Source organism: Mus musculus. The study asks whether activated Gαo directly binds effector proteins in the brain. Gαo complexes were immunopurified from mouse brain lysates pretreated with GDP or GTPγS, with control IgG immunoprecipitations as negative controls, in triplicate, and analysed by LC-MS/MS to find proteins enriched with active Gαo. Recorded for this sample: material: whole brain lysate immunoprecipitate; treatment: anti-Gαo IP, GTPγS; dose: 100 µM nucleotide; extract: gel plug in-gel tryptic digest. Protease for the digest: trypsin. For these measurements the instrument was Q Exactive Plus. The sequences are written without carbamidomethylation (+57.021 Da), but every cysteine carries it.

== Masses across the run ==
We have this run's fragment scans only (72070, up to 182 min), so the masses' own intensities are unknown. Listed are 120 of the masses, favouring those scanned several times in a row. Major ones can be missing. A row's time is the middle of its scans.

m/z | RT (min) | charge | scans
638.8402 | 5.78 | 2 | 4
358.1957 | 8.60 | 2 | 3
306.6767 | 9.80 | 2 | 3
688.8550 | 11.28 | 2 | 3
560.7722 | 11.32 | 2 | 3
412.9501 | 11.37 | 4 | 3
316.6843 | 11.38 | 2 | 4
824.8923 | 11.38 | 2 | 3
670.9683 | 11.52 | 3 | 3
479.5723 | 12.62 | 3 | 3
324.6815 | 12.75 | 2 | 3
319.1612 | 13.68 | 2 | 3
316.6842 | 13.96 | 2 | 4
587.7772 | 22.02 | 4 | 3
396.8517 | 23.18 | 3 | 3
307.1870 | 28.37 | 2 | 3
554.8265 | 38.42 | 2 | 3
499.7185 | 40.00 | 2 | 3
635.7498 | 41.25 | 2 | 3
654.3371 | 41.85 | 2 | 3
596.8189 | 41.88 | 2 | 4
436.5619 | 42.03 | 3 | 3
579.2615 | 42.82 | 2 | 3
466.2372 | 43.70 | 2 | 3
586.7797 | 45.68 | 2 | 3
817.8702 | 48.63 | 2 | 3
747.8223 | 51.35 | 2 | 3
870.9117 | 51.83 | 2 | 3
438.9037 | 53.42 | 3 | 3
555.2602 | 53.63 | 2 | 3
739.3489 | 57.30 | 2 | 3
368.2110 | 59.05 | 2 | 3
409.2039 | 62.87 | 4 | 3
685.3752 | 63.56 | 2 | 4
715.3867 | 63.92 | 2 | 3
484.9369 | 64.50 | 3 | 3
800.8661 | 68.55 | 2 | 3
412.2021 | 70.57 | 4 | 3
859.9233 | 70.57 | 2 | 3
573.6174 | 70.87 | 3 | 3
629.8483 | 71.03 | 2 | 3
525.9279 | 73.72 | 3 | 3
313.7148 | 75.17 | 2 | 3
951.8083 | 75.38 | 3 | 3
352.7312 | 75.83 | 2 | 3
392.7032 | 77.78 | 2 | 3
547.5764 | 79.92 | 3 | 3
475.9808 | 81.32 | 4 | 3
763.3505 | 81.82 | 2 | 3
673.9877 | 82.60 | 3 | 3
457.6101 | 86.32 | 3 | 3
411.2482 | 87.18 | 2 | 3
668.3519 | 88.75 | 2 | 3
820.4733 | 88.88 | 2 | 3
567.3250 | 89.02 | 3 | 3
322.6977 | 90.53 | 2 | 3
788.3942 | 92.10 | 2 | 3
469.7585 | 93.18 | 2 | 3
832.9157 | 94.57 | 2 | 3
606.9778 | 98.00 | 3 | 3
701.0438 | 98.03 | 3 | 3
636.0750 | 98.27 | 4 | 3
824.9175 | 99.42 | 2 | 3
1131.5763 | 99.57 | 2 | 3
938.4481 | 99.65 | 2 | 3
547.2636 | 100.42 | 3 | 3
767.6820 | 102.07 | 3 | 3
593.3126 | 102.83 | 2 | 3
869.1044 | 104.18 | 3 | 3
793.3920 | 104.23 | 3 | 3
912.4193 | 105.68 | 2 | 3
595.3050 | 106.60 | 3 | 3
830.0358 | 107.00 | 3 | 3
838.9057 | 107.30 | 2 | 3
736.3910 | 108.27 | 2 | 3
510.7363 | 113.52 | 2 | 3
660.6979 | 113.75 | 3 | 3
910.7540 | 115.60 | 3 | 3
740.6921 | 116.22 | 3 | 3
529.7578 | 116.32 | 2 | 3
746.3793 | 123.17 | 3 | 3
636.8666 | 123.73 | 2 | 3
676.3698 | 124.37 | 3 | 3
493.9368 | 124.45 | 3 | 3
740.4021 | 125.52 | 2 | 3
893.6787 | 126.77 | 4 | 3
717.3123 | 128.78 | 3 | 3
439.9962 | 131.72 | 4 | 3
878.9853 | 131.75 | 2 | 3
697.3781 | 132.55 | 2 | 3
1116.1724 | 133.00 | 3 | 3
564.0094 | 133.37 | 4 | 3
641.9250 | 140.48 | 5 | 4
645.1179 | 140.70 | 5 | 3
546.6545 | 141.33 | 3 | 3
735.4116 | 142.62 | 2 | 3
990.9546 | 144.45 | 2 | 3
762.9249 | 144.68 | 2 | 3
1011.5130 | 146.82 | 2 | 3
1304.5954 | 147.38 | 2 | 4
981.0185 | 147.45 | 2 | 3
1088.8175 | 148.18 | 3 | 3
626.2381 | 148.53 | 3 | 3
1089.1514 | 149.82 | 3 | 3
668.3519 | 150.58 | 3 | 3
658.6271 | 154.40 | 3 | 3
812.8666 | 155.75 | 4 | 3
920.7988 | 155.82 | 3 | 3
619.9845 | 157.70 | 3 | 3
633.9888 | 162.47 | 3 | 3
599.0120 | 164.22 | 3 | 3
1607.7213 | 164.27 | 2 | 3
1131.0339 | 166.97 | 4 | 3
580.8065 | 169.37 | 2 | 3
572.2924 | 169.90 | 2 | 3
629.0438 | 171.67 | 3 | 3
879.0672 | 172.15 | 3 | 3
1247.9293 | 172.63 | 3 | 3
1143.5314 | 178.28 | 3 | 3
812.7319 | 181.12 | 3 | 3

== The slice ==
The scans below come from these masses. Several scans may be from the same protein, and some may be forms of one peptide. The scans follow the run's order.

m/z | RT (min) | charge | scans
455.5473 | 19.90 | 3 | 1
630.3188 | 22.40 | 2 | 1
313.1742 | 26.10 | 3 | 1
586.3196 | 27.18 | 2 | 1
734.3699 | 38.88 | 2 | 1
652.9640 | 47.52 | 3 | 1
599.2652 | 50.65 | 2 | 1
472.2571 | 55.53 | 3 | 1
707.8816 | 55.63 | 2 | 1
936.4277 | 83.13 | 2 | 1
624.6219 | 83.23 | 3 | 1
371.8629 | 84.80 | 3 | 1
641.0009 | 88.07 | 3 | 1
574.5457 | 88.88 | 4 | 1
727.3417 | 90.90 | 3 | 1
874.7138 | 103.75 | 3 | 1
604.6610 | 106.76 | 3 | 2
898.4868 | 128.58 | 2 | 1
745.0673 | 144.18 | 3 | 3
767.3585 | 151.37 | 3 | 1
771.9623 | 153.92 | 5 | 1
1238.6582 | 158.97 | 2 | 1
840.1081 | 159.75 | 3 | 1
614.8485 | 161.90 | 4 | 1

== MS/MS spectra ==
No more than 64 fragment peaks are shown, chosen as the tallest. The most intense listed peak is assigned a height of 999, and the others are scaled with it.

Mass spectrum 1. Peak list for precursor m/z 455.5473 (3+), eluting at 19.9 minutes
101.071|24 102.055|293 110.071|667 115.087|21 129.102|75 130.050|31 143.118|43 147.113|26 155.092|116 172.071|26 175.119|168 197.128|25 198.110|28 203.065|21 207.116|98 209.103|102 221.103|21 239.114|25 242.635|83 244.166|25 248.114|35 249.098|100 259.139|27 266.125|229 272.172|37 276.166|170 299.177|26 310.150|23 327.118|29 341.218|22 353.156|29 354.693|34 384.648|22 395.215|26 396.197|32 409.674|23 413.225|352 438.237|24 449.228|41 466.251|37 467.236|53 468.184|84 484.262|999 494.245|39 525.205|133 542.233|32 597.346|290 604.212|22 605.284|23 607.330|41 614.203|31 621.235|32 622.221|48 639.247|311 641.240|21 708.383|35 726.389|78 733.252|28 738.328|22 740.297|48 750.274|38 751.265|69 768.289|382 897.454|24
Fragment matches: {"175.119": "y(1)", "276.166": "y(2)", "413.225": "y(3)", "207.116": "y(3)++", "484.262": "y(4)", "242.635": "y(4)++", "597.346": "y(5)", "299.177": "y(5)++", "726.389": "y(6)", "897.454": "y(8)", "449.228": "y(8)++", "266.125": "b(2)", "353.156": "b(3)", "468.184": "b(4)", "525.205": "b(5)", "639.247": "b(6)", "768.289": "b(7)", "384.648": "b(7)++", "259.139": "y(2)-NH3", "395.215": "y(3)-H2O", "396.197": "y(3)-NH3", "198.110": "y(3)-H2O++", "466.251": "y(4)-H2O", "467.236": "y(4)-NH3", "708.383": "y(6)-H2O", "354.693": "y(6)-H2O++", "605.284": "y(11)-H2O++", "248.114": "b(2)-H2O", "249.098": "b(2)-NH3", "621.235": "b(6)-H2O", "622.221": "b(6)-NH3", "750.274": "b(7)-H2O", "751.265": "b(7)-NH3", "740.297": "a(7)", "172.071": "int(GN)", "203.065": "int(SD)", "209.103": "int(AH)", "221.103": "int(HT-H2O)", "239.114": "int(HT)", "310.150": "int(AHT)", "101.071": "imm(Q)", "102.055": "imm(E)", "110.071": "imm(H)"}
Shortlist:
1. HQSDGNEIAHTR | 0.99
Protein: Signal-induced proliferation-associated 1-like protein 1 (Sipa1l1, Q8C0T5)

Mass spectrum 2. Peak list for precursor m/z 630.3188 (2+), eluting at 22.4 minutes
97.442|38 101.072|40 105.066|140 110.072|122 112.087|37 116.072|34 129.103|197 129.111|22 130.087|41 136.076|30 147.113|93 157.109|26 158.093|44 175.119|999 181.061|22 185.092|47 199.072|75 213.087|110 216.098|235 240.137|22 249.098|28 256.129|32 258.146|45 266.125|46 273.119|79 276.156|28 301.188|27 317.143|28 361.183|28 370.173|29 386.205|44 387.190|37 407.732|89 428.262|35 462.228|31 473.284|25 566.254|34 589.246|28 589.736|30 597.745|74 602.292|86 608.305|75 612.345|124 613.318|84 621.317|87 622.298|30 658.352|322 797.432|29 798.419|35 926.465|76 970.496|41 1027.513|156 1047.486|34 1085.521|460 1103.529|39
Fragment matches: {"175.119": "y(1)", "361.183": "y(3)", "462.228": "y(4)", "658.352": "y(6)", "407.732": "y(7)++", "216.098": "b(2)", "317.143": "b(3)", "602.292": "b(5)", "798.419": "b(7)", "970.496": "b(9)", "1085.521": "b(10)", "157.109": "y(1)-H2O", "158.093": "y(1)-NH3", "273.119": "y(2)-NH3", "797.432": "y(7)-NH3", "926.465": "y(8)-NH3", "1027.513": "y(9)-NH3", "199.072": "b(2)-NH3", "621.317": "prec-H2O++", "387.190": "int(VTAD)", "101.072": "imm(Q)", "112.087": "imm(R-NH3)"}
Shortlist:
1. SQTERPVTADR | 0.99
Protein: Signal-induced proliferation-associated 1-like protein 1 (Sipa1l1, Q8C0T5)

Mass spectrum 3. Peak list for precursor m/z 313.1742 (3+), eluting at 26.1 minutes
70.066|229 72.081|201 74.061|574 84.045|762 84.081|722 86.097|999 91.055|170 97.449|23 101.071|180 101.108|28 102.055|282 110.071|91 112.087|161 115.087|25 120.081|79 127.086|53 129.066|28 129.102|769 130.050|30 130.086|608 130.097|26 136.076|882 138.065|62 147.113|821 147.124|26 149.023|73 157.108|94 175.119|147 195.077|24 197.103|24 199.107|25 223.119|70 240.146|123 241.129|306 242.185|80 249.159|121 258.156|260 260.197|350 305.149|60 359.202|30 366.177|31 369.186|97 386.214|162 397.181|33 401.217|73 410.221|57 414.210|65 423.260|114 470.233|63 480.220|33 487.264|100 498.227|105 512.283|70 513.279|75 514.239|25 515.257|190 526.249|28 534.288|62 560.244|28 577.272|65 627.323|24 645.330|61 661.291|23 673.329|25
Fragment matches: {"147.113": "y(1)", "74.061": "y(1)++", "260.197": "y(2)", "423.260": "y(3)", "258.156": "b(2)", "386.214": "b(3)", "515.257": "b(4)", "129.102": "y(1)-H2O", "130.086": "y(1)-NH3", "242.185": "y(2)-H2O", "534.288": "y(4)-H2O", "410.221": "y(6)-NH3++", "240.146": "b(2)-H2O", "241.129": "b(2)-NH3", "369.186": "b(3)-NH3", "498.227": "b(4)-NH3", "661.291": "b(5)-NH3", "487.264": "a(4)", "414.210": "int(RQE)", "577.272": "int(RQEY)", "84.045": "imm(E-H2O)", "84.081": "imm(K-NH3)", "86.097": "imm(L/I)", "101.071": "imm(Q)", "101.108": "imm(K)", "102.055": "imm(E)", "112.087": "imm(R-NH3)", "136.076": "imm(Y)"}
Shortlist:
1. TRQEYLK | 0.99
Protein: Signal-induced proliferation-associated 1-like protein 1 (Sipa1l1, Q8C0T5) (or a close relative)

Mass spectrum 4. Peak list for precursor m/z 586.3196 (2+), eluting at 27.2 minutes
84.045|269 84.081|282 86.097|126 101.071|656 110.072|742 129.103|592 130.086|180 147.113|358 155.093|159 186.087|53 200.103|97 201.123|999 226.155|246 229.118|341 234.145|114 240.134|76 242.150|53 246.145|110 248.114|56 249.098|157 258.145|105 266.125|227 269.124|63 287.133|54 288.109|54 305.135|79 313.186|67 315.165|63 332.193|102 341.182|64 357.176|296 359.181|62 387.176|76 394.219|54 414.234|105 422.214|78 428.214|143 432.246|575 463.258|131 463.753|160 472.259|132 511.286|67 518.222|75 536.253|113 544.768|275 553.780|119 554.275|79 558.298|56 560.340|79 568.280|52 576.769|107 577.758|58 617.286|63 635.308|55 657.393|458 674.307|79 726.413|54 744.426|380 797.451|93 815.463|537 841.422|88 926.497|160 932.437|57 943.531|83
Fragment matches: {"147.113": "y(1)", "234.145": "y(2)", "432.246": "y(4)", "560.340": "y(5)", "657.393": "y(6)", "744.426": "y(7)", "815.463": "y(8)", "229.118": "b(2)", "357.176": "b(3)", "428.214": "b(4)", "129.103": "y(1)-H2O", "130.086": "y(1)-NH3", "414.234": "y(4)-H2O", "726.413": "y(7)-H2O", "797.451": "y(8)-H2O", "926.497": "y(9)-NH3", "463.258": "y(9)-H2O++", "463.753": "y(9)-NH3++", "201.123": "a(2)", "200.103": "int(QA)", "226.155": "int(PK)", "242.150": "int(LQ)", "269.124": "int(QAS-H2O)", "287.133": "int(QAS)", "313.186": "int(LQA)", "511.286": "int(PKPTS)", "84.045": "imm(Q-NH3)", "84.081": "imm(K-NH3)", "86.097": "imm(L/I)", "101.071": "imm(Q)"}
Shortlist:
1. DLQASPKPTSK | 0.99
Protein: Signal-induced proliferation-associated 1-like protein 1 (Sipa1l1, Q8C0T5)

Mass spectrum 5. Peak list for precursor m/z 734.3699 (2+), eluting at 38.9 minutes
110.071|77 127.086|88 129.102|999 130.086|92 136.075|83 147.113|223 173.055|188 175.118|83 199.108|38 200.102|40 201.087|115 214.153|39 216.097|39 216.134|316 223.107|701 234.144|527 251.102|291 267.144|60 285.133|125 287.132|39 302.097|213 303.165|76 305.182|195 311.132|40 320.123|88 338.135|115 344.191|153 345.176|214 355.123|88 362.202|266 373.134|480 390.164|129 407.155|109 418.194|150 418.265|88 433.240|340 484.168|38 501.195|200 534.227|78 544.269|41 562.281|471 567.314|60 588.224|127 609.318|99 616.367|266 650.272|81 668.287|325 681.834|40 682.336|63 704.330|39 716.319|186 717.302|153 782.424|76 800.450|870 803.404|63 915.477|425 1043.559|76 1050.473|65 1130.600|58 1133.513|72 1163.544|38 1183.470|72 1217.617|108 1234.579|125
Fragment matches: {"147.113": "y(1)", "234.144": "y(2)", "305.182": "y(3)", "418.265": "y(4)", "616.367": "y(6)", "800.450": "y(8)", "915.477": "y(9)", "1043.559": "y(10)", "1130.600": "y(11)", "609.318": "y(12)++", "251.102": "b(2)", "338.135": "b(3)", "668.287": "b(6)", "1050.473": "b(10)", "1163.544": "b(11)", "1234.579": "b(12)", "129.102": "y(1)-H2O", "130.086": "y(1)-NH3", "216.134": "y(2)-H2O", "682.336": "y(13)-NH3++", "320.123": "b(3)-H2O", "407.155": "b(4)-H2O", "650.272": "b(6)-H2O", "223.107": "a(2)", "199.108": "int(PT)", "303.165": "int(SSK)", "418.194": "int(SSKD)", "567.314": "int(PSPTLA)", "136.075": "imm(Y)"}
Shortlist:
1. SYSSKDPSPTLASK | 0.99
Protein: Signal-induced proliferation-associated 1-like protein 1 (Sipa1l1, Q8C0T5)

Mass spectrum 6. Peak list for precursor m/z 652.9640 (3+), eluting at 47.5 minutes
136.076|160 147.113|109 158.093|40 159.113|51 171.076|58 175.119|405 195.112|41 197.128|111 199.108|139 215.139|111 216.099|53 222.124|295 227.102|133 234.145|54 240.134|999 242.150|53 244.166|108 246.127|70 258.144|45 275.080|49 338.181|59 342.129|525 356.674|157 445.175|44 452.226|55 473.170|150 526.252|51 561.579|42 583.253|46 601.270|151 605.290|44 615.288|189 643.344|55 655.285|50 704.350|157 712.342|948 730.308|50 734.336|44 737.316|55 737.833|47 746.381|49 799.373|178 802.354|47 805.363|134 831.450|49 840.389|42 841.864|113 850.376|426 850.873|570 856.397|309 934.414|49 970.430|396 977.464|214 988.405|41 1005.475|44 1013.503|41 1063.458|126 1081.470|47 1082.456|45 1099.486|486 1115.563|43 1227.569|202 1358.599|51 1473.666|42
Fragment matches: {"175.119": "y(1)", "338.181": "y(2)", "452.226": "y(3)", "615.288": "y(4)", "712.342": "y(5)", "356.674": "y(5)++", "799.373": "y(6)", "856.397": "y(7)", "970.430": "y(8)", "1099.486": "y(9)", "1227.569": "y(10)", "1358.599": "y(11)", "1473.666": "y(12)", "737.316": "y(12)++", "850.376": "y(14)++", "258.144": "b(2)", "730.308": "b(6)", "158.093": "y(1)-NH3", "1081.470": "y(9)-H2O", "1082.456": "y(9)-NH3", "605.290": "y(10)-H2O++", "841.864": "y(14)-NH3++", "240.134": "b(2)-H2O", "840.389": "b(7)-H2O", "199.108": "int(PE-CO)", "227.102": "int(PE)", "342.129": "int(PED)", "473.170": "int(PEDM)", "136.076": "imm(Y)", "850.873": "y(14)++ isotope"}
Shortlist:
1. EKPEDMKENGSPYNYR | 0.99
Protein: Signal-induced proliferation-associated 1-like protein 1 (Sipa1l1, Q8C0T5)

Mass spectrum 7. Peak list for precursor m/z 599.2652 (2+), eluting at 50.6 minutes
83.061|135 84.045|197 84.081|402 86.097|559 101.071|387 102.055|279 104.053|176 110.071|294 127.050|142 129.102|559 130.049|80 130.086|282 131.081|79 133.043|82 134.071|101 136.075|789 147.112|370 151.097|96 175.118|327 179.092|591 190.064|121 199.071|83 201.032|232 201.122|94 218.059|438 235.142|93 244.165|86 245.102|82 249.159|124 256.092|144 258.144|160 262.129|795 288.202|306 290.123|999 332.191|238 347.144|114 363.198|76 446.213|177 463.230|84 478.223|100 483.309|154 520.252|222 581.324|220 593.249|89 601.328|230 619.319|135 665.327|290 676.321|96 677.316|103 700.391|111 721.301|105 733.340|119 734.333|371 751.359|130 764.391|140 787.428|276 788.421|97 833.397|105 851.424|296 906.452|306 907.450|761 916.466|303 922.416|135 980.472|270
Fragment matches: {"175.118": "y(1)", "288.202": "y(2)", "665.327": "y(5)", "764.391": "y(6)", "851.424": "y(7)", "980.472": "y(8)", "218.059": "b(2)", "601.328": "y(5)-CH4SO", "700.391": "y(6)-CH4SO", "787.428": "y(7)-CH4SO", "916.466": "y(8)-CH4SO", "190.064": "a(2)", "84.045": "imm(E-H2O)", "86.097": "imm(L/I)", "102.055": "imm(E)", "104.053": "imm(M)", "133.043": "imm(C(cam))"}
Shortlist:
1. GCESVEM(+15.99)TLR | 0.99
Protein: Signal-induced proliferation-associated 1-like protein 1 (Sipa1l1, Q8C0T5)

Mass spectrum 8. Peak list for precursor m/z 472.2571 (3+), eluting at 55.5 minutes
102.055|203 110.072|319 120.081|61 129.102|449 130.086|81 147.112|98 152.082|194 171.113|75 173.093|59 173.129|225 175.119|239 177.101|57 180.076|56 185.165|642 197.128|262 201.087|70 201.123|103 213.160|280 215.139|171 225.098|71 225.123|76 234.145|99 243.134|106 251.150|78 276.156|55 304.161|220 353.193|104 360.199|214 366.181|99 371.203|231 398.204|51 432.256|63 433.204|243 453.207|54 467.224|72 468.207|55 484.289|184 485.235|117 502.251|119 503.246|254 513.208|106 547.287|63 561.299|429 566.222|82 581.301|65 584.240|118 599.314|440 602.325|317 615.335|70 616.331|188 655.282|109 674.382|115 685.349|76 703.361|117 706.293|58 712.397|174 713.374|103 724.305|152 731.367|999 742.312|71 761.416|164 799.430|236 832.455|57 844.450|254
Fragment matches: {"147.112": "y(1)", "234.145": "y(2)", "371.203": "y(3)", "484.289": "y(4)", "599.314": "y(5)", "712.397": "y(6)", "799.430": "y(7)", "503.246": "b(5)", "616.331": "b(6)", "703.361": "b(7)", "129.102": "y(1)-H2O", "130.086": "y(1)-NH3", "353.193": "y(3)-H2O", "177.101": "y(3)-H2O++", "581.301": "y(5)-H2O", "398.204": "b(4)-H2O", "485.235": "b(5)-H2O", "685.349": "b(7)-H2O", "453.207": "int(DIHS)", "102.055": "imm(E)", "110.072": "imm(H)"}
Shortlist:
1. KAESSLSLDIHSK | 0.99
Protein: Signal-induced proliferation-associated 1-like protein 1 (Sipa1l1, Q8C0T5)

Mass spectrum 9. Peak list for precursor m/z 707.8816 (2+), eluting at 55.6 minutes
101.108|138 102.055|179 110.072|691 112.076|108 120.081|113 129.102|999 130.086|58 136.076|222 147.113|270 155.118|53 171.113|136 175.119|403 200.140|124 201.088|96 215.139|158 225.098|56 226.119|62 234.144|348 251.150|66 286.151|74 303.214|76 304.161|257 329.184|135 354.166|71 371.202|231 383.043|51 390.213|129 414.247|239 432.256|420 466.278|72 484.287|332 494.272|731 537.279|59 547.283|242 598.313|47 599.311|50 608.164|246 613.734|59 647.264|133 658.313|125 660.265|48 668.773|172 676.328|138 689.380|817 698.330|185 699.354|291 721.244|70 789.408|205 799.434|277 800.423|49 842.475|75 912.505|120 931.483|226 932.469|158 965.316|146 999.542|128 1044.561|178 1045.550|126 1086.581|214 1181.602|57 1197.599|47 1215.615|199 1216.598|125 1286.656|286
The same neutral mass as scan 8, in a different charge state and at about the same time. Recurring here: scan 8's y(1), y(2), y(3), y(4), y(5) and y(7).
Fragment matches: {"147.113": "y(1)", "234.144": "y(2)", "371.202": "y(3)", "484.287": "y(4)", "599.311": "y(5)", "799.434": "y(7)", "912.505": "y(8)", "999.542": "y(9)", "1086.581": "y(10)", "1215.615": "y(11)", "1286.656": "y(12)", "200.140": "b(2)", "329.184": "b(3)", "931.483": "b(9)", "1044.561": "b(10)", "1181.602": "b(11)", "129.102": "y(1)-H2O", "130.086": "y(1)-NH3", "466.278": "y(4)-H2O", "1197.599": "y(11)-H2O", "598.313": "b(6)-H2O", "101.108": "a(1)", "699.354": "prec-NH3++", "102.055": "imm(E)", "110.072": "imm(H)"}
Shortlist:
1. KAESSLSLDIHSK | 0.99
Protein: Signal-induced proliferation-associated 1-like protein 1 (Sipa1l1, Q8C0T5)

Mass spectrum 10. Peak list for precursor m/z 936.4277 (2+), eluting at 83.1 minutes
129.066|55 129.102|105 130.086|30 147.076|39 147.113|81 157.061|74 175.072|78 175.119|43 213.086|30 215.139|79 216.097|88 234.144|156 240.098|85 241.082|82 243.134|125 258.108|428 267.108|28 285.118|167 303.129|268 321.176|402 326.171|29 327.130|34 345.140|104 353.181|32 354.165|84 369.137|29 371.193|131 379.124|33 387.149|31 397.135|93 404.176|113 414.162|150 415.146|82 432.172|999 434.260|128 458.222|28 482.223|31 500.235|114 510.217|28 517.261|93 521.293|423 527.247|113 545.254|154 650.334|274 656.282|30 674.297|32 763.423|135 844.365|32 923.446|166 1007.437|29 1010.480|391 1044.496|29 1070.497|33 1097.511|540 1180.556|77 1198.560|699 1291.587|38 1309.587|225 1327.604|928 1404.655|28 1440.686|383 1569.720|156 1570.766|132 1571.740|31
Fragment matches: {"147.113": "y(1)", "234.144": "y(2)", "321.176": "y(3)", "434.260": "y(4)", "521.293": "y(5)", "650.334": "y(6)", "763.423": "y(7)", "923.446": "y(8)", "1010.480": "y(9)", "1097.511": "y(10)", "1198.560": "y(11)", "1327.604": "y(12)", "1440.686": "y(13)", "1569.720": "y(14)", "175.072": "b(2)", "303.129": "b(3)", "432.172": "b(4)", "545.254": "b(5)", "674.297": "b(6)", "129.102": "y(1)-H2O", "130.086": "y(1)-NH3", "1180.556": "y(11)-H2O", "1309.587": "y(12)-H2O", "157.061": "b(2)-H2O", "285.118": "b(3)-H2O", "414.162": "b(4)-H2O", "415.146": "b(4)-NH3", "527.247": "b(5)-H2O", "656.282": "b(6)-H2O", "844.365": "b(8)-H2O", "147.076": "a(2)", "404.176": "a(4)", "517.261": "a(5)", "215.139": "int(EI-CO)", "216.097": "int(SQ)", "240.098": "int(QE-H2O)", "243.134": "int(EI)", "258.108": "int(QE)", "327.130": "int(SQE-H2O)", "345.140": "int(SQE)", "353.181": "int(QEI-H2O)", "371.193": "int(QEI)", "458.222": "int(SQEI)", "500.235": "int(QEIE)"}
Shortlist:
1. SSQEIETSSCLESLSSK | 0.99
Protein: Signal-induced proliferation-associated 1-like protein 1 (Sipa1l1, Q8C0T5)

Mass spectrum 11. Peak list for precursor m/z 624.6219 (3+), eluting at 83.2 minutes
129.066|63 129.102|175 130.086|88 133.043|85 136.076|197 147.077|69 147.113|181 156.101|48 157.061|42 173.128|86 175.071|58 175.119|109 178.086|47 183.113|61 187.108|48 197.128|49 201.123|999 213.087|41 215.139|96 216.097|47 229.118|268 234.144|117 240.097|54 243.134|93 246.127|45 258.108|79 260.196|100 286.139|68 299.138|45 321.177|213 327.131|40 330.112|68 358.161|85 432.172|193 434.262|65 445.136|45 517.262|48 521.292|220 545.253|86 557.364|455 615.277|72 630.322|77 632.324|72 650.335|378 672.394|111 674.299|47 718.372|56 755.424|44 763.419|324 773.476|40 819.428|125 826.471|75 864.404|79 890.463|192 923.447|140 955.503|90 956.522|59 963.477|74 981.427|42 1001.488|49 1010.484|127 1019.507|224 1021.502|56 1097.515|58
Same neutral mass as scan 10, in a different charge state and at about the same time. Recurring here: that scan's y(3), y(4), y(5), y(6), y(7), y(8), y(9) and y(10).
Fragment matches: {"147.113": "y(1)", "234.144": "y(2)", "321.177": "y(3)", "434.262": "y(4)", "521.292": "y(5)", "650.335": "y(6)", "763.419": "y(7)", "923.447": "y(8)", "1010.484": "y(9)", "1097.515": "y(10)", "175.071": "b(2)", "432.172": "b(4)", "545.253": "b(5)", "674.299": "b(6)", "129.102": "y(1)-H2O", "130.086": "y(1)-NH3", "632.324": "y(6)-H2O", "157.061": "b(2)-H2O", "147.077": "a(2)", "517.262": "a(5)", "133.043": "imm(C(cam))"}
Shortlist:
1. SSQEIETSSCLESLSSK | 0.99
Protein: Signal-induced proliferation-associated 1-like protein 1 (Sipa1l1, Q8C0T5)

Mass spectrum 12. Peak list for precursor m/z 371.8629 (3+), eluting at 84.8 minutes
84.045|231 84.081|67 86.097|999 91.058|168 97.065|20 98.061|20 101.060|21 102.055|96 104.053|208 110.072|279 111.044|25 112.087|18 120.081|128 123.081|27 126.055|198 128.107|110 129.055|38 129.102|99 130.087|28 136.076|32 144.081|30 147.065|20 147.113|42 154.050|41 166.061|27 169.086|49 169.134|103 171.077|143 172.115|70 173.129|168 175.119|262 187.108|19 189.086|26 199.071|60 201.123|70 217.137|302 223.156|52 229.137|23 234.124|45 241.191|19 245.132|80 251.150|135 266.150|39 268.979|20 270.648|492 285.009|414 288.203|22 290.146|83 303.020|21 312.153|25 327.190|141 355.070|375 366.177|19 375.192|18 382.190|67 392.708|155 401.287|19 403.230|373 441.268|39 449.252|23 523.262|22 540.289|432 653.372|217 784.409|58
Fragment matches: {"175.119": "y(1)", "290.146": "y(2)", "403.230": "y(3)", "540.289": "y(4)", "270.648": "y(4)++", "653.372": "y(5)", "327.190": "y(5)++", "784.409": "y(6)", "392.708": "y(6)++", "449.252": "y(7)++", "523.262": "y(4)-NH3", "199.071": "b(2)-H2O", "312.153": "b(3)-H2O", "102.055": "a(1)", "189.086": "a(2)", "173.129": "int(SL-CO)", "201.123": "int(SL)", "217.137": "int(LM-CO)", "223.156": "int(LH-CO)", "245.132": "int(LM)", "251.150": "int(LH)", "366.177": "int(HLD)", "382.190": "int(MLH)", "84.045": "imm(E-H2O)", "86.097": "imm(L/I)", "104.053": "imm(M)", "110.072": "imm(H)", "112.087": "imm(R-NH3)"}
Shortlist:
1. ESLMLHLDR | 0.99
Protein: Signal-induced proliferation-associated 1-like protein 1 (Sipa1l1, Q8C0T5)

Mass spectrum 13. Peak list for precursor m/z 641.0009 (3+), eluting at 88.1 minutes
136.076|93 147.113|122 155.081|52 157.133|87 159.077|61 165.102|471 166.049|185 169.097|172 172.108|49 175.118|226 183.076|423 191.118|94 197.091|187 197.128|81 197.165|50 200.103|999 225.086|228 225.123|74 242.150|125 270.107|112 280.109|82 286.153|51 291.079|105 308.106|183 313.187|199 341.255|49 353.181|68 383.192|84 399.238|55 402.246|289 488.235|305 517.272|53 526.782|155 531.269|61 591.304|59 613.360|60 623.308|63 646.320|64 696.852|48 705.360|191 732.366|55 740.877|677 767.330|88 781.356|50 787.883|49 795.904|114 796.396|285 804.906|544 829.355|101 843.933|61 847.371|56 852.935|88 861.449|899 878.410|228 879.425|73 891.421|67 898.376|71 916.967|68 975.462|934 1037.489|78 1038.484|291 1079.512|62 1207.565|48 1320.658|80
Fragment matches: {"175.118": "y(1)", "402.246": "y(3)", "517.272": "y(4)", "646.320": "y(5)", "526.782": "y(8)++", "591.304": "y(9)++", "705.360": "y(11)++", "740.877": "y(12)++", "804.906": "y(13)++", "861.449": "y(14)++", "200.103": "b(2)", "313.187": "b(3)", "696.852": "y(11)-NH3++", "732.366": "y(12)-NH3++", "795.904": "y(13)-H2O++", "796.396": "y(13)-NH3++", "852.935": "y(14)-NH3++", "916.967": "y(15)-NH3++", "183.076": "b(2)-NH3", "623.308": "b(6)-H2O", "172.108": "a(2)", "242.150": "int(QL)", "286.153": "int(RE)", "399.238": "int(LRE)"}
Shortlist:
1. AQLQAEVEHLREDNLR | 0.99
Protein: Signal-induced proliferation-associated 1-like protein 1 (Sipa1l1, Q8C0T5)

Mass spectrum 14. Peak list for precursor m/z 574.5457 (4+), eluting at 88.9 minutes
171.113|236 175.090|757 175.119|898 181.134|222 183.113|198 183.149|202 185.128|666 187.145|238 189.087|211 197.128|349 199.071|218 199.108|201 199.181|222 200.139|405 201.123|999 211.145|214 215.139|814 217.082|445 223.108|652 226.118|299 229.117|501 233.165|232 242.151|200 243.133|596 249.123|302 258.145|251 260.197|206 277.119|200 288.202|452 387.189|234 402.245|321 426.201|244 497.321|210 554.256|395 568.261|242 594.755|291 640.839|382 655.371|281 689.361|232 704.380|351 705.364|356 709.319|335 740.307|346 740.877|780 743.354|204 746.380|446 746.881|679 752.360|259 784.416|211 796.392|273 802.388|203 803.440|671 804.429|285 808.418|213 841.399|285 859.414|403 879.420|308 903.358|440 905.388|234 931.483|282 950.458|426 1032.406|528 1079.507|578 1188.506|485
Fragment matches: {"175.119": "y(1)", "288.202": "y(2)", "402.245": "y(3)", "640.839": "y(10)++", "705.364": "y(11)++", "740.877": "y(12)++", "746.380": "b(13)++", "784.416": "y(6)-H2O", "426.201": "b(4)-H2O", "554.256": "b(5)-H2O", "796.392": "b(7)-NH3", "217.082": "a(2)", "746.881": "b(13)++ isotope"}
Shortlist:
1. EDKAQLQAEVEHLREDNLR with an M+2 precursor | 0.90
Protein: Signal-induced proliferation-associated 1-like protein 1 (Sipa1l1, Q8C0T5)

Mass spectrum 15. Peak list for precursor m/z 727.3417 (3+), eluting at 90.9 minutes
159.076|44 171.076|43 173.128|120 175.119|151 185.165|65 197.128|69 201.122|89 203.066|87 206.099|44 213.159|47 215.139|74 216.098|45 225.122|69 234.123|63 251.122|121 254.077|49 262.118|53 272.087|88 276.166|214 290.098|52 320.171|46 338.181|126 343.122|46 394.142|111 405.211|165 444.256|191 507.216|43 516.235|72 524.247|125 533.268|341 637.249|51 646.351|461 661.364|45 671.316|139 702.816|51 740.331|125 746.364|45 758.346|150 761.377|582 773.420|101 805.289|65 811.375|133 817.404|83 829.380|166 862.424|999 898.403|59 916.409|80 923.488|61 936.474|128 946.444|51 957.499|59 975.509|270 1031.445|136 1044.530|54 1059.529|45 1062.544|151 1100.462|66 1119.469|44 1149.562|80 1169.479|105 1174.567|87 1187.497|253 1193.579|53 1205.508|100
Fragment matches: {"175.119": "y(1)", "276.166": "y(2)", "405.211": "y(3)", "533.268": "y(4)", "646.351": "y(5)", "761.377": "y(6)", "862.424": "y(7)", "975.509": "y(8)", "1062.544": "y(9)", "1149.562": "y(10)", "201.122": "b(2)", "338.181": "b(3)", "524.247": "b(5)", "671.316": "b(6)", "758.346": "b(7)", "829.380": "b(8)", "916.409": "b(9)", "1031.445": "b(10)", "1205.508": "b(12)", "957.499": "y(8)-H2O", "1044.530": "y(9)-H2O", "320.171": "b(3)-H2O", "740.331": "b(7)-H2O", "811.375": "b(8)-H2O", "898.403": "b(9)-H2O", "507.216": "b(10)-H2O++", "1100.462": "b(11)-H2O", "1187.497": "b(12)-H2O", "173.128": "a(2)", "159.076": "int(SA)", "197.128": "int(LT-H2O)", "203.066": "int(SD)", "215.139": "int(LT)", "272.087": "int(SDS-H2O)", "290.098": "int(SDS)"}
Shortlist:
1. SLHGEFSASDSSLTDIQETR | 0.99
Protein: Signal-induced proliferation-associated 1-like protein 1 (Sipa1l1, Q8C0T5)

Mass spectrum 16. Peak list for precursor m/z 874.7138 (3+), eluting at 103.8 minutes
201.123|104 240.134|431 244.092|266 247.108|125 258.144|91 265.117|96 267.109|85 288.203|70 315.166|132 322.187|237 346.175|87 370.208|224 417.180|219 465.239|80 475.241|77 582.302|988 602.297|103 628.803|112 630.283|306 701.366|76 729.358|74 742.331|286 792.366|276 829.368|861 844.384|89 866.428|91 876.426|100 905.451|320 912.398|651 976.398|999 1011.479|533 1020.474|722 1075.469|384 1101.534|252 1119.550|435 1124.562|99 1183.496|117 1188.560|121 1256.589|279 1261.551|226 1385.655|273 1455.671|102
Fragment matches: {"322.187": "y(2)", "582.302": "y(4)", "742.331": "y(5)", "829.368": "y(6)", "976.398": "y(7)", "1075.469": "y(8)", "1188.560": "y(9)", "258.144": "b(3)", "315.166": "b(4)", "912.398": "y(7)-CH4SO", "240.134": "b(3)-H2O", "201.123": "int(SL)", "244.092": "int(DQ)", "417.180": "int(LGMD)"}
Shortlist:
1. GSLGMDQGDDKSNELVM(+15.99)SCPYFR | 0.90
Protein: Signal-induced proliferation-associated 1-like protein 1 (Sipa1l1, Q8C0T5)

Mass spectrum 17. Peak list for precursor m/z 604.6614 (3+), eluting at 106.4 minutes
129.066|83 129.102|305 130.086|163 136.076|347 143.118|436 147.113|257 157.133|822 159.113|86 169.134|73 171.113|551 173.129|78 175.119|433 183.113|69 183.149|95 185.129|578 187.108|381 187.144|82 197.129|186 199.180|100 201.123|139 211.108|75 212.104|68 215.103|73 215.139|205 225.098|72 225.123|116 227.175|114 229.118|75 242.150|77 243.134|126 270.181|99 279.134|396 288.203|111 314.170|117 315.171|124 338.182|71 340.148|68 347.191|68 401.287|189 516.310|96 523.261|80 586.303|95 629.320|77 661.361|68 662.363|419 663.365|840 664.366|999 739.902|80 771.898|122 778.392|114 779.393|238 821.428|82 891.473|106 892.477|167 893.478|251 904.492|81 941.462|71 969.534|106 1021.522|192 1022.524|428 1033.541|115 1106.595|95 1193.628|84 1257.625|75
Fragment matches: {"175.119": "y(1)", "288.203": "y(2)", "401.287": "y(3)", "516.310": "y(4)", "904.492": "y(7)", "1033.541": "y(8)", "1257.625": "y(10)", "629.320": "y(10)++", "771.898": "y(13)++", "821.428": "y(14)++", "171.113": "b(2)", "270.181": "b(3)", "969.534": "y(8)-CH4SO", "1106.595": "y(9)-CH4SO", "1193.628": "y(10)-CH4SO", "739.902": "y(13)-CH4SO++", "143.118": "a(2)"}
Shortlist:
1. VAVATLSHEQM(+15.99)IDLLR | 0.99
Protein: Signal-induced proliferation-associated 1-like protein 1 (Sipa1l1, Q8C0T5)

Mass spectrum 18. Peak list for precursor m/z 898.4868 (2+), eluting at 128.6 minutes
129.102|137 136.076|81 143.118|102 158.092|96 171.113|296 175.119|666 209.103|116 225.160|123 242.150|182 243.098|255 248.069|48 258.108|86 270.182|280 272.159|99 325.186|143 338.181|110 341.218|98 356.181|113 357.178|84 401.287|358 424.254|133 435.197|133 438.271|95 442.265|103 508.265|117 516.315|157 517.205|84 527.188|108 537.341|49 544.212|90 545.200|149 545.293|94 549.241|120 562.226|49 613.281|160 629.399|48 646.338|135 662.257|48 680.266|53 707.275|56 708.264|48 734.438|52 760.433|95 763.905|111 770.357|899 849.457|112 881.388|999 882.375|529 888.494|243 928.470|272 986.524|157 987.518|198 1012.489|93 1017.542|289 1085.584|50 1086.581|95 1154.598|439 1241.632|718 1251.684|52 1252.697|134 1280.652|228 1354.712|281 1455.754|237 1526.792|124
Relative to scan 17, the neutral mass is about 16.00 Da lighter. The peaks in common include scan 17's b(2), b(3), y(1), y(3) and y(4). Moved by the same mass, divided by the ion's charge: that scan's y(7) to 888.494, y(8) to 1017.542, y(10) to 1241.632, y(13)++ to 763.905.
Fragment matches: {"175.119": "y(1)", "401.287": "y(3)", "516.315": "y(4)", "629.399": "y(5)", "760.433": "y(6)", "888.494": "y(7)", "1017.542": "y(8)", "1154.598": "y(9)", "1241.632": "y(10)", "1354.712": "y(11)", "1455.754": "y(12)", "1526.792": "y(13)", "763.905": "y(13)++", "171.113": "b(2)", "270.182": "b(3)", "341.218": "b(4)", "442.265": "b(5)", "1280.652": "b(12)", "158.092": "y(1)-NH3", "424.254": "b(5)-H2O", "537.341": "b(6)-H2O", "143.118": "a(2)", "242.150": "int(AVA)", "258.108": "int(EQ)", "272.159": "int(VAT)", "338.181": "int(LSH)"}
Shortlist:
1. VAVATLSHEQMIDLLR | 0.99
Protein: Signal-induced proliferation-associated 1-like protein 1 (Sipa1l1, Q8C0T5)

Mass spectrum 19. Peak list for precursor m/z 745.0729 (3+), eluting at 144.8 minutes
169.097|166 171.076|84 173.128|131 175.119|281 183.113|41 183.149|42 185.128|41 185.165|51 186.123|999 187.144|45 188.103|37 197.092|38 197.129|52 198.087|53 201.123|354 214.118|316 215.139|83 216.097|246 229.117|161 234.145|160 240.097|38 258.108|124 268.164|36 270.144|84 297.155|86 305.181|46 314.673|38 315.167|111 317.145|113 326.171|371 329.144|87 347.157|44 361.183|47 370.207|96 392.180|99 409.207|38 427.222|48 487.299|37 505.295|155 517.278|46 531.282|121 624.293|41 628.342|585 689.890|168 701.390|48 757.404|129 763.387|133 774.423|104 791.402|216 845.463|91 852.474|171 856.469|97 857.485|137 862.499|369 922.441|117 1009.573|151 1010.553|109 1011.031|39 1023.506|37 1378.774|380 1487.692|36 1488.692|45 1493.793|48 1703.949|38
Fragment matches: {"234.145": "y(2)", "305.181": "y(3)", "505.295": "y(5)", "862.499": "y(8)", "1009.573": "y(9)", "1378.774": "y(13)", "689.890": "y(13)++", "1493.793": "y(14)", "1703.949": "y(16)", "852.474": "y(16)++", "1010.553": "y(19)++", "214.118": "b(2)", "315.167": "b(3)", "201.123": "y(4)-NH3++", "845.463": "y(8)-NH3", "197.092": "b(2)-NH3", "297.155": "b(3)-H2O", "186.123": "a(2)", "185.128": "int(LA)", "188.103": "int(TN-CO)", "198.087": "int(TN-H2O)", "216.097": "int(TN)", "229.117": "int(ID)", "317.145": "int(TNT)", "326.171": "int(PID)", "370.207": "int(PSGK)", "427.222": "int(TPID)", "517.278": "int(PSGKF)"}
Shortlist:
1. NVTNTPIDPSGKFPFISLASK | 0.90
Protein: Signal-induced proliferation-associated 1-like protein 1 (Sipa1l1, Q8C0T5)

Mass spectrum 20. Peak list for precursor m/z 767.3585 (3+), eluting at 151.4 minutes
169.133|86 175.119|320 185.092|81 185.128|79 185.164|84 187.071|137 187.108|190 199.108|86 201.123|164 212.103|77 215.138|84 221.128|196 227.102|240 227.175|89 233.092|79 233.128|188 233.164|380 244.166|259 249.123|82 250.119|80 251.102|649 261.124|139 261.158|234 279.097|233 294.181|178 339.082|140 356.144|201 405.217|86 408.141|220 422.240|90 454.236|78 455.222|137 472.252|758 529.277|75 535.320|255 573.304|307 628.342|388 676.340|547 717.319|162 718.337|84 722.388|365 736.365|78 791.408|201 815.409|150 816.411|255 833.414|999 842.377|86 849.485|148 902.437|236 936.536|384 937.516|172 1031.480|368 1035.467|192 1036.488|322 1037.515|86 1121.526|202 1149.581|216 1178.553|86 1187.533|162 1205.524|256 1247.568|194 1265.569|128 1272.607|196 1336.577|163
Fragment matches: {"261.158": "y(2)", "472.252": "y(4)", "573.304": "y(5)", "736.365": "y(6)", "833.414": "y(7)", "279.097": "b(2)", "408.141": "b(3)", "1035.467": "b(8)", "455.222": "y(4)-NH3", "815.409": "y(7)-H2O", "816.411": "y(14)-NH3++", "1205.524": "b(10)-H2O", "1336.577": "b(11)-H2O", "251.102": "a(2)"}
Shortlist:
1. DYEIMFHVSTMLPYTPNNK | 0.90
Protein: Signal-induced proliferation-associated 1-like protein 1 (Sipa1l1, Q8C0T5)

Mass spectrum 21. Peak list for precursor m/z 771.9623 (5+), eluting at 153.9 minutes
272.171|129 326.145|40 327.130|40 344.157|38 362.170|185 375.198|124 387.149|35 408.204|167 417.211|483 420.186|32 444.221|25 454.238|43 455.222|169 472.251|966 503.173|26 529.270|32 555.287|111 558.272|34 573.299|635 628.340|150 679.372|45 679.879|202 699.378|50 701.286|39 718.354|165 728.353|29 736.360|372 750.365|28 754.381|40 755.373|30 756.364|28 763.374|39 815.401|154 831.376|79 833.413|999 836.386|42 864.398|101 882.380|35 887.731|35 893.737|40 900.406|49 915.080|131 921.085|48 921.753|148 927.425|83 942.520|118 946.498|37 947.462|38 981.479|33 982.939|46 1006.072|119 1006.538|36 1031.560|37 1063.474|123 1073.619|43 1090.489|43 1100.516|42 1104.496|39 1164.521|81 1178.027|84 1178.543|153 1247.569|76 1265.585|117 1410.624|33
Relative to scan 20, the neutral mass is about 1555.72 Da heavier. Recurring here: that scan's y(4), y(5), y(6) and y(7).
Fragment matches: {"375.198": "y(3)", "472.251": "y(4)", "573.299": "y(5)", "736.360": "y(6)", "833.413": "y(7)", "417.211": "y(7)++", "946.498": "y(8)", "900.406": "b(9)", "1063.474": "b(10)", "1164.521": "b(11)", "836.386": "b(15)++", "1104.496": "b(19)++", "1178.027": "b(20)++", "831.376": "b(21)+++", "864.398": "b(22)+++", "454.238": "y(4)-H2O", "455.222": "y(4)-NH3", "555.287": "y(5)-H2O", "718.354": "y(6)-H2O", "815.401": "y(7)-H2O", "408.204": "y(7)-H2O++", "387.149": "b(4)-H2O", "1247.569": "b(12)-H2O", "1410.624": "b(13)-H2O", "326.145": "int(THS)", "362.170": "int(PYT)"}
Shortlist:
1. TDSTGTHSLYTTYKDYEIMFHVSTMLPYTPNNK | 0.90
Protein: Signal-induced proliferation-associated 1-like protein 1 (Sipa1l1, Q8C0T5)

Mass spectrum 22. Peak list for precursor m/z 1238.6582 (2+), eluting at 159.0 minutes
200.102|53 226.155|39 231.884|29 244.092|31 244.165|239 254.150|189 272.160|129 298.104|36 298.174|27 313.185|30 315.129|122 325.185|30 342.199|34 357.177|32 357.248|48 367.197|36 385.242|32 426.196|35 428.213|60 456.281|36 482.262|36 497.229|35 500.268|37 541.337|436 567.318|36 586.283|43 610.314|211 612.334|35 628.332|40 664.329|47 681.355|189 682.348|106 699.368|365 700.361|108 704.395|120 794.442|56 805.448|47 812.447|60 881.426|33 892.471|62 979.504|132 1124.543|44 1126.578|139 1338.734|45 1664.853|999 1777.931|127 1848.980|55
Fragment matches: {"244.165": "y(2)", "357.248": "y(3)", "541.337": "y(5)", "704.395": "y(6)", "805.448": "y(7)", "892.471": "y(8)", "979.504": "y(9)", "1126.578": "y(10)", "1338.734": "y(12)", "1664.853": "y(15)", "1777.931": "y(16)", "1848.980": "y(17)", "272.160": "b(3)", "385.242": "b(4)", "500.268": "b(5)", "628.332": "b(6)", "699.368": "b(7)", "812.447": "b(8)", "226.155": "y(2)-H2O", "254.150": "b(3)-H2O", "482.262": "b(5)-H2O", "610.314": "b(6)-H2O", "681.355": "b(7)-H2O", "682.348": "b(7)-NH3", "794.442": "b(8)-H2O", "200.102": "int(QA)", "244.092": "int(DQ)", "298.174": "int(PSL)", "313.185": "int(QAL)", "315.129": "int(DQA)", "325.185": "int(LPN)", "342.199": "int(LLD)", "357.177": "int(LDQ)", "426.196": "int(PNDV)", "428.213": "int(LDQA)"}
Shortlist:
1. ASLLDQALPNDVLFSSTYPSLPK | 0.99
Protein: Signal-induced proliferation-associated 1-like protein 1 (Sipa1l1, Q8C0T5)

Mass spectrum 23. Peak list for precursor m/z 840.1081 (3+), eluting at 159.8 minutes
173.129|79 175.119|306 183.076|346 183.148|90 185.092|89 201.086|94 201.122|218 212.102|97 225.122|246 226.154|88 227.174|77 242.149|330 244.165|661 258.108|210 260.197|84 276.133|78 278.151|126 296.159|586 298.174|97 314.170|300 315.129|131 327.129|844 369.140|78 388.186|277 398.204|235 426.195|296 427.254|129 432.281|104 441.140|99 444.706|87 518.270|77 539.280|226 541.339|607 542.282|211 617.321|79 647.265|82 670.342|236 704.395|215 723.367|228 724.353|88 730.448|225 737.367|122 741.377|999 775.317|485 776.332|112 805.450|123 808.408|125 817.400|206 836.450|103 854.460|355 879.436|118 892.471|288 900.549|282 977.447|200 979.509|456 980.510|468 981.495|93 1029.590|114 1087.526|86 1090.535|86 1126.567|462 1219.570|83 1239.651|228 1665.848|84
Relative to scan 22, this peptide measures about 42.00 Da heavier. Shared peaks include that scan's y(2), y(5), y(6), y(7), y(8), y(9) and y(10). Moved by the same mass: that scan's b(4) to 427.254, b(5) to 542.282, b(6) to 670.342, b(7) to 741.377, b(8) to 854.460.
Fragment matches: {"244.165": "y(2)", "541.339": "y(5)", "704.395": "y(6)", "805.450": "y(7)", "892.471": "y(8)", "979.509": "y(9)", "1126.567": "y(10)", "1239.651": "y(11)", "201.086": "b(2)", "314.170": "b(3)", "427.254": "b(4)", "542.282": "b(5)", "670.342": "b(6)", "741.377": "b(7)", "854.460": "b(8)", "226.154": "y(2)-H2O", "980.510": "y(18)-NH3++", "183.076": "b(2)-H2O", "296.159": "b(3)-H2O", "723.367": "b(7)-H2O", "724.353": "b(7)-NH3", "836.450": "b(8)-H2O", "173.129": "int(SL-CO)", "185.092": "int(PS)", "201.122": "int(SL)", "212.102": "int(PN)", "227.174": "int(LL)", "298.174": "int(PSL)", "315.129": "int(DQA)", "327.129": "int(PND)", "426.195": "int(PNDV)", "539.280": "int(PNDVL)"}
Shortlist:
1. (+42.01)-ASLLDQALPNDVLFSSTYPSLPK | 0.85
Protein: Signal-induced proliferation-associated 1-like protein 1 (Sipa1l1, Q8C0T5)

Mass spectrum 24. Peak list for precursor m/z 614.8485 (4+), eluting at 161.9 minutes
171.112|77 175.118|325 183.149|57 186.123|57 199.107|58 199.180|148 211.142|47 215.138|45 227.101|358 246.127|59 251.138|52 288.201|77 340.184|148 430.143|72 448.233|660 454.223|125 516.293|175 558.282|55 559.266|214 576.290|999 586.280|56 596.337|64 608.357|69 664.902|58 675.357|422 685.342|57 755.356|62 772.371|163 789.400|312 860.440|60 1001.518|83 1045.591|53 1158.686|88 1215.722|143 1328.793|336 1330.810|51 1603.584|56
Fragment matches: {"175.118": "y(1)", "288.201": "y(2)", "448.233": "y(3)", "576.290": "y(4)", "675.357": "y(5)", "789.400": "y(6)", "171.112": "b(2)", "608.357": "b(11)++", "1328.793": "b(12)", "664.902": "b(12)++", "558.282": "y(4)-H2O", "559.266": "y(4)-NH3", "772.371": "y(6)-NH3", "183.149": "int(LP-CO)", "199.107": "int(PE-CO)", "211.142": "int(LP)", "227.101": "int(PE)", "340.184": "int(IPE)"}
Shortlist:
1. GLPLKEVLEHVIPELNVQCLR | 0.90
Protein: Signal-induced proliferation-associated 1-like protein 1 (Sipa1l1, Q8C0T5)

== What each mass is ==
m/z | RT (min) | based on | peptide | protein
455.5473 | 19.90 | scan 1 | HQSDGNEIAHTR | Sipa1l1
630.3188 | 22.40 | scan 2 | SQTERPVTADR | Sipa1l1
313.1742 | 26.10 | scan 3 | TRQEYLK | Sipa1l1 (or a close relative)
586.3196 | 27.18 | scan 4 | DLQASPKPTSK | Sipa1l1
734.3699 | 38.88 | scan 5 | SYSSKDPSPTLASK | Sipa1l1
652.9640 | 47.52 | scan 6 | EKPEDMKENGSPYNYR | Sipa1l1
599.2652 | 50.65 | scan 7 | GCESVEM(+15.99)TLR | Sipa1l1
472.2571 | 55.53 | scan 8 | KAESSLSLDIHSK | Sipa1l1
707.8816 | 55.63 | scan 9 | KAESSLSLDIHSK | Sipa1l1
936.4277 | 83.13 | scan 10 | SSQEIETSSCLESLSSK | Sipa1l1
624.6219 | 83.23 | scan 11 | SSQEIETSSCLESLSSK | Sipa1l1
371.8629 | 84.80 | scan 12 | ESLMLHLDR | Sipa1l1
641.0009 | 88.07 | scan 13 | AQLQAEVEHLREDNLR | Sipa1l1
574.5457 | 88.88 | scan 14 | EDKAQLQAEVEHLREDNLR with an M+2 precursor | Sipa1l1
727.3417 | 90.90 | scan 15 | SLHGEFSASDSSLTDIQETR | Sipa1l1
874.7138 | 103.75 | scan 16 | GSLGMDQGDDKSNELVM(+15.99)SCPYFR | Sipa1l1
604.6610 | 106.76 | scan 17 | VAVATLSHEQM(+15.99)IDLLR | Sipa1l1
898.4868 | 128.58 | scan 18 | VAVATLSHEQMIDLLR | Sipa1l1
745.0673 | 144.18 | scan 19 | NVTNTPIDPSGKFPFISLASK | Sipa1l1
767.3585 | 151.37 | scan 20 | DYEIMFHVSTMLPYTPNNK | Sipa1l1
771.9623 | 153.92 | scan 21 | TDSTGTHSLYTTYKDYEIMFHVSTMLPYTPNNK | Sipa1l1
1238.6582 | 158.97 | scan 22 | ASLLDQALPNDVLFSSTYPSLPK | Sipa1l1
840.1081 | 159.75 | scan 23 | (+42.01)-ASLLDQALPNDVLFSSTYPSLPK | Sipa1l1
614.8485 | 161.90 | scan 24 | GLPLKEVLEHVIPELNVQCLR | Sipa1l1

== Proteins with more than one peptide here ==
- Scans 1, 2, 3, 4, 5, 6, 7, 8, 9, 10, 11, 12, 13, 14, 15, 16, 17, 18, 19, 20, 21, 22, 23 and 24: 20 peptides of Signal-induced proliferation-associated 1-like protein 1 (Sipa1l1, Q8C0T5). These scans cover residues 7-17, 96-112, 396-418, 468-476, 521-536, 567-587, 665-697, 808-814, 820-840, 948-957, 1000-1015, 1366-1378, 1485-1496, 1503-1513, 1581-1603, 1618-1637, 1705-1718 and 1738-1756 of its 1782 residues. 1 of the peptides could also come from a close relative.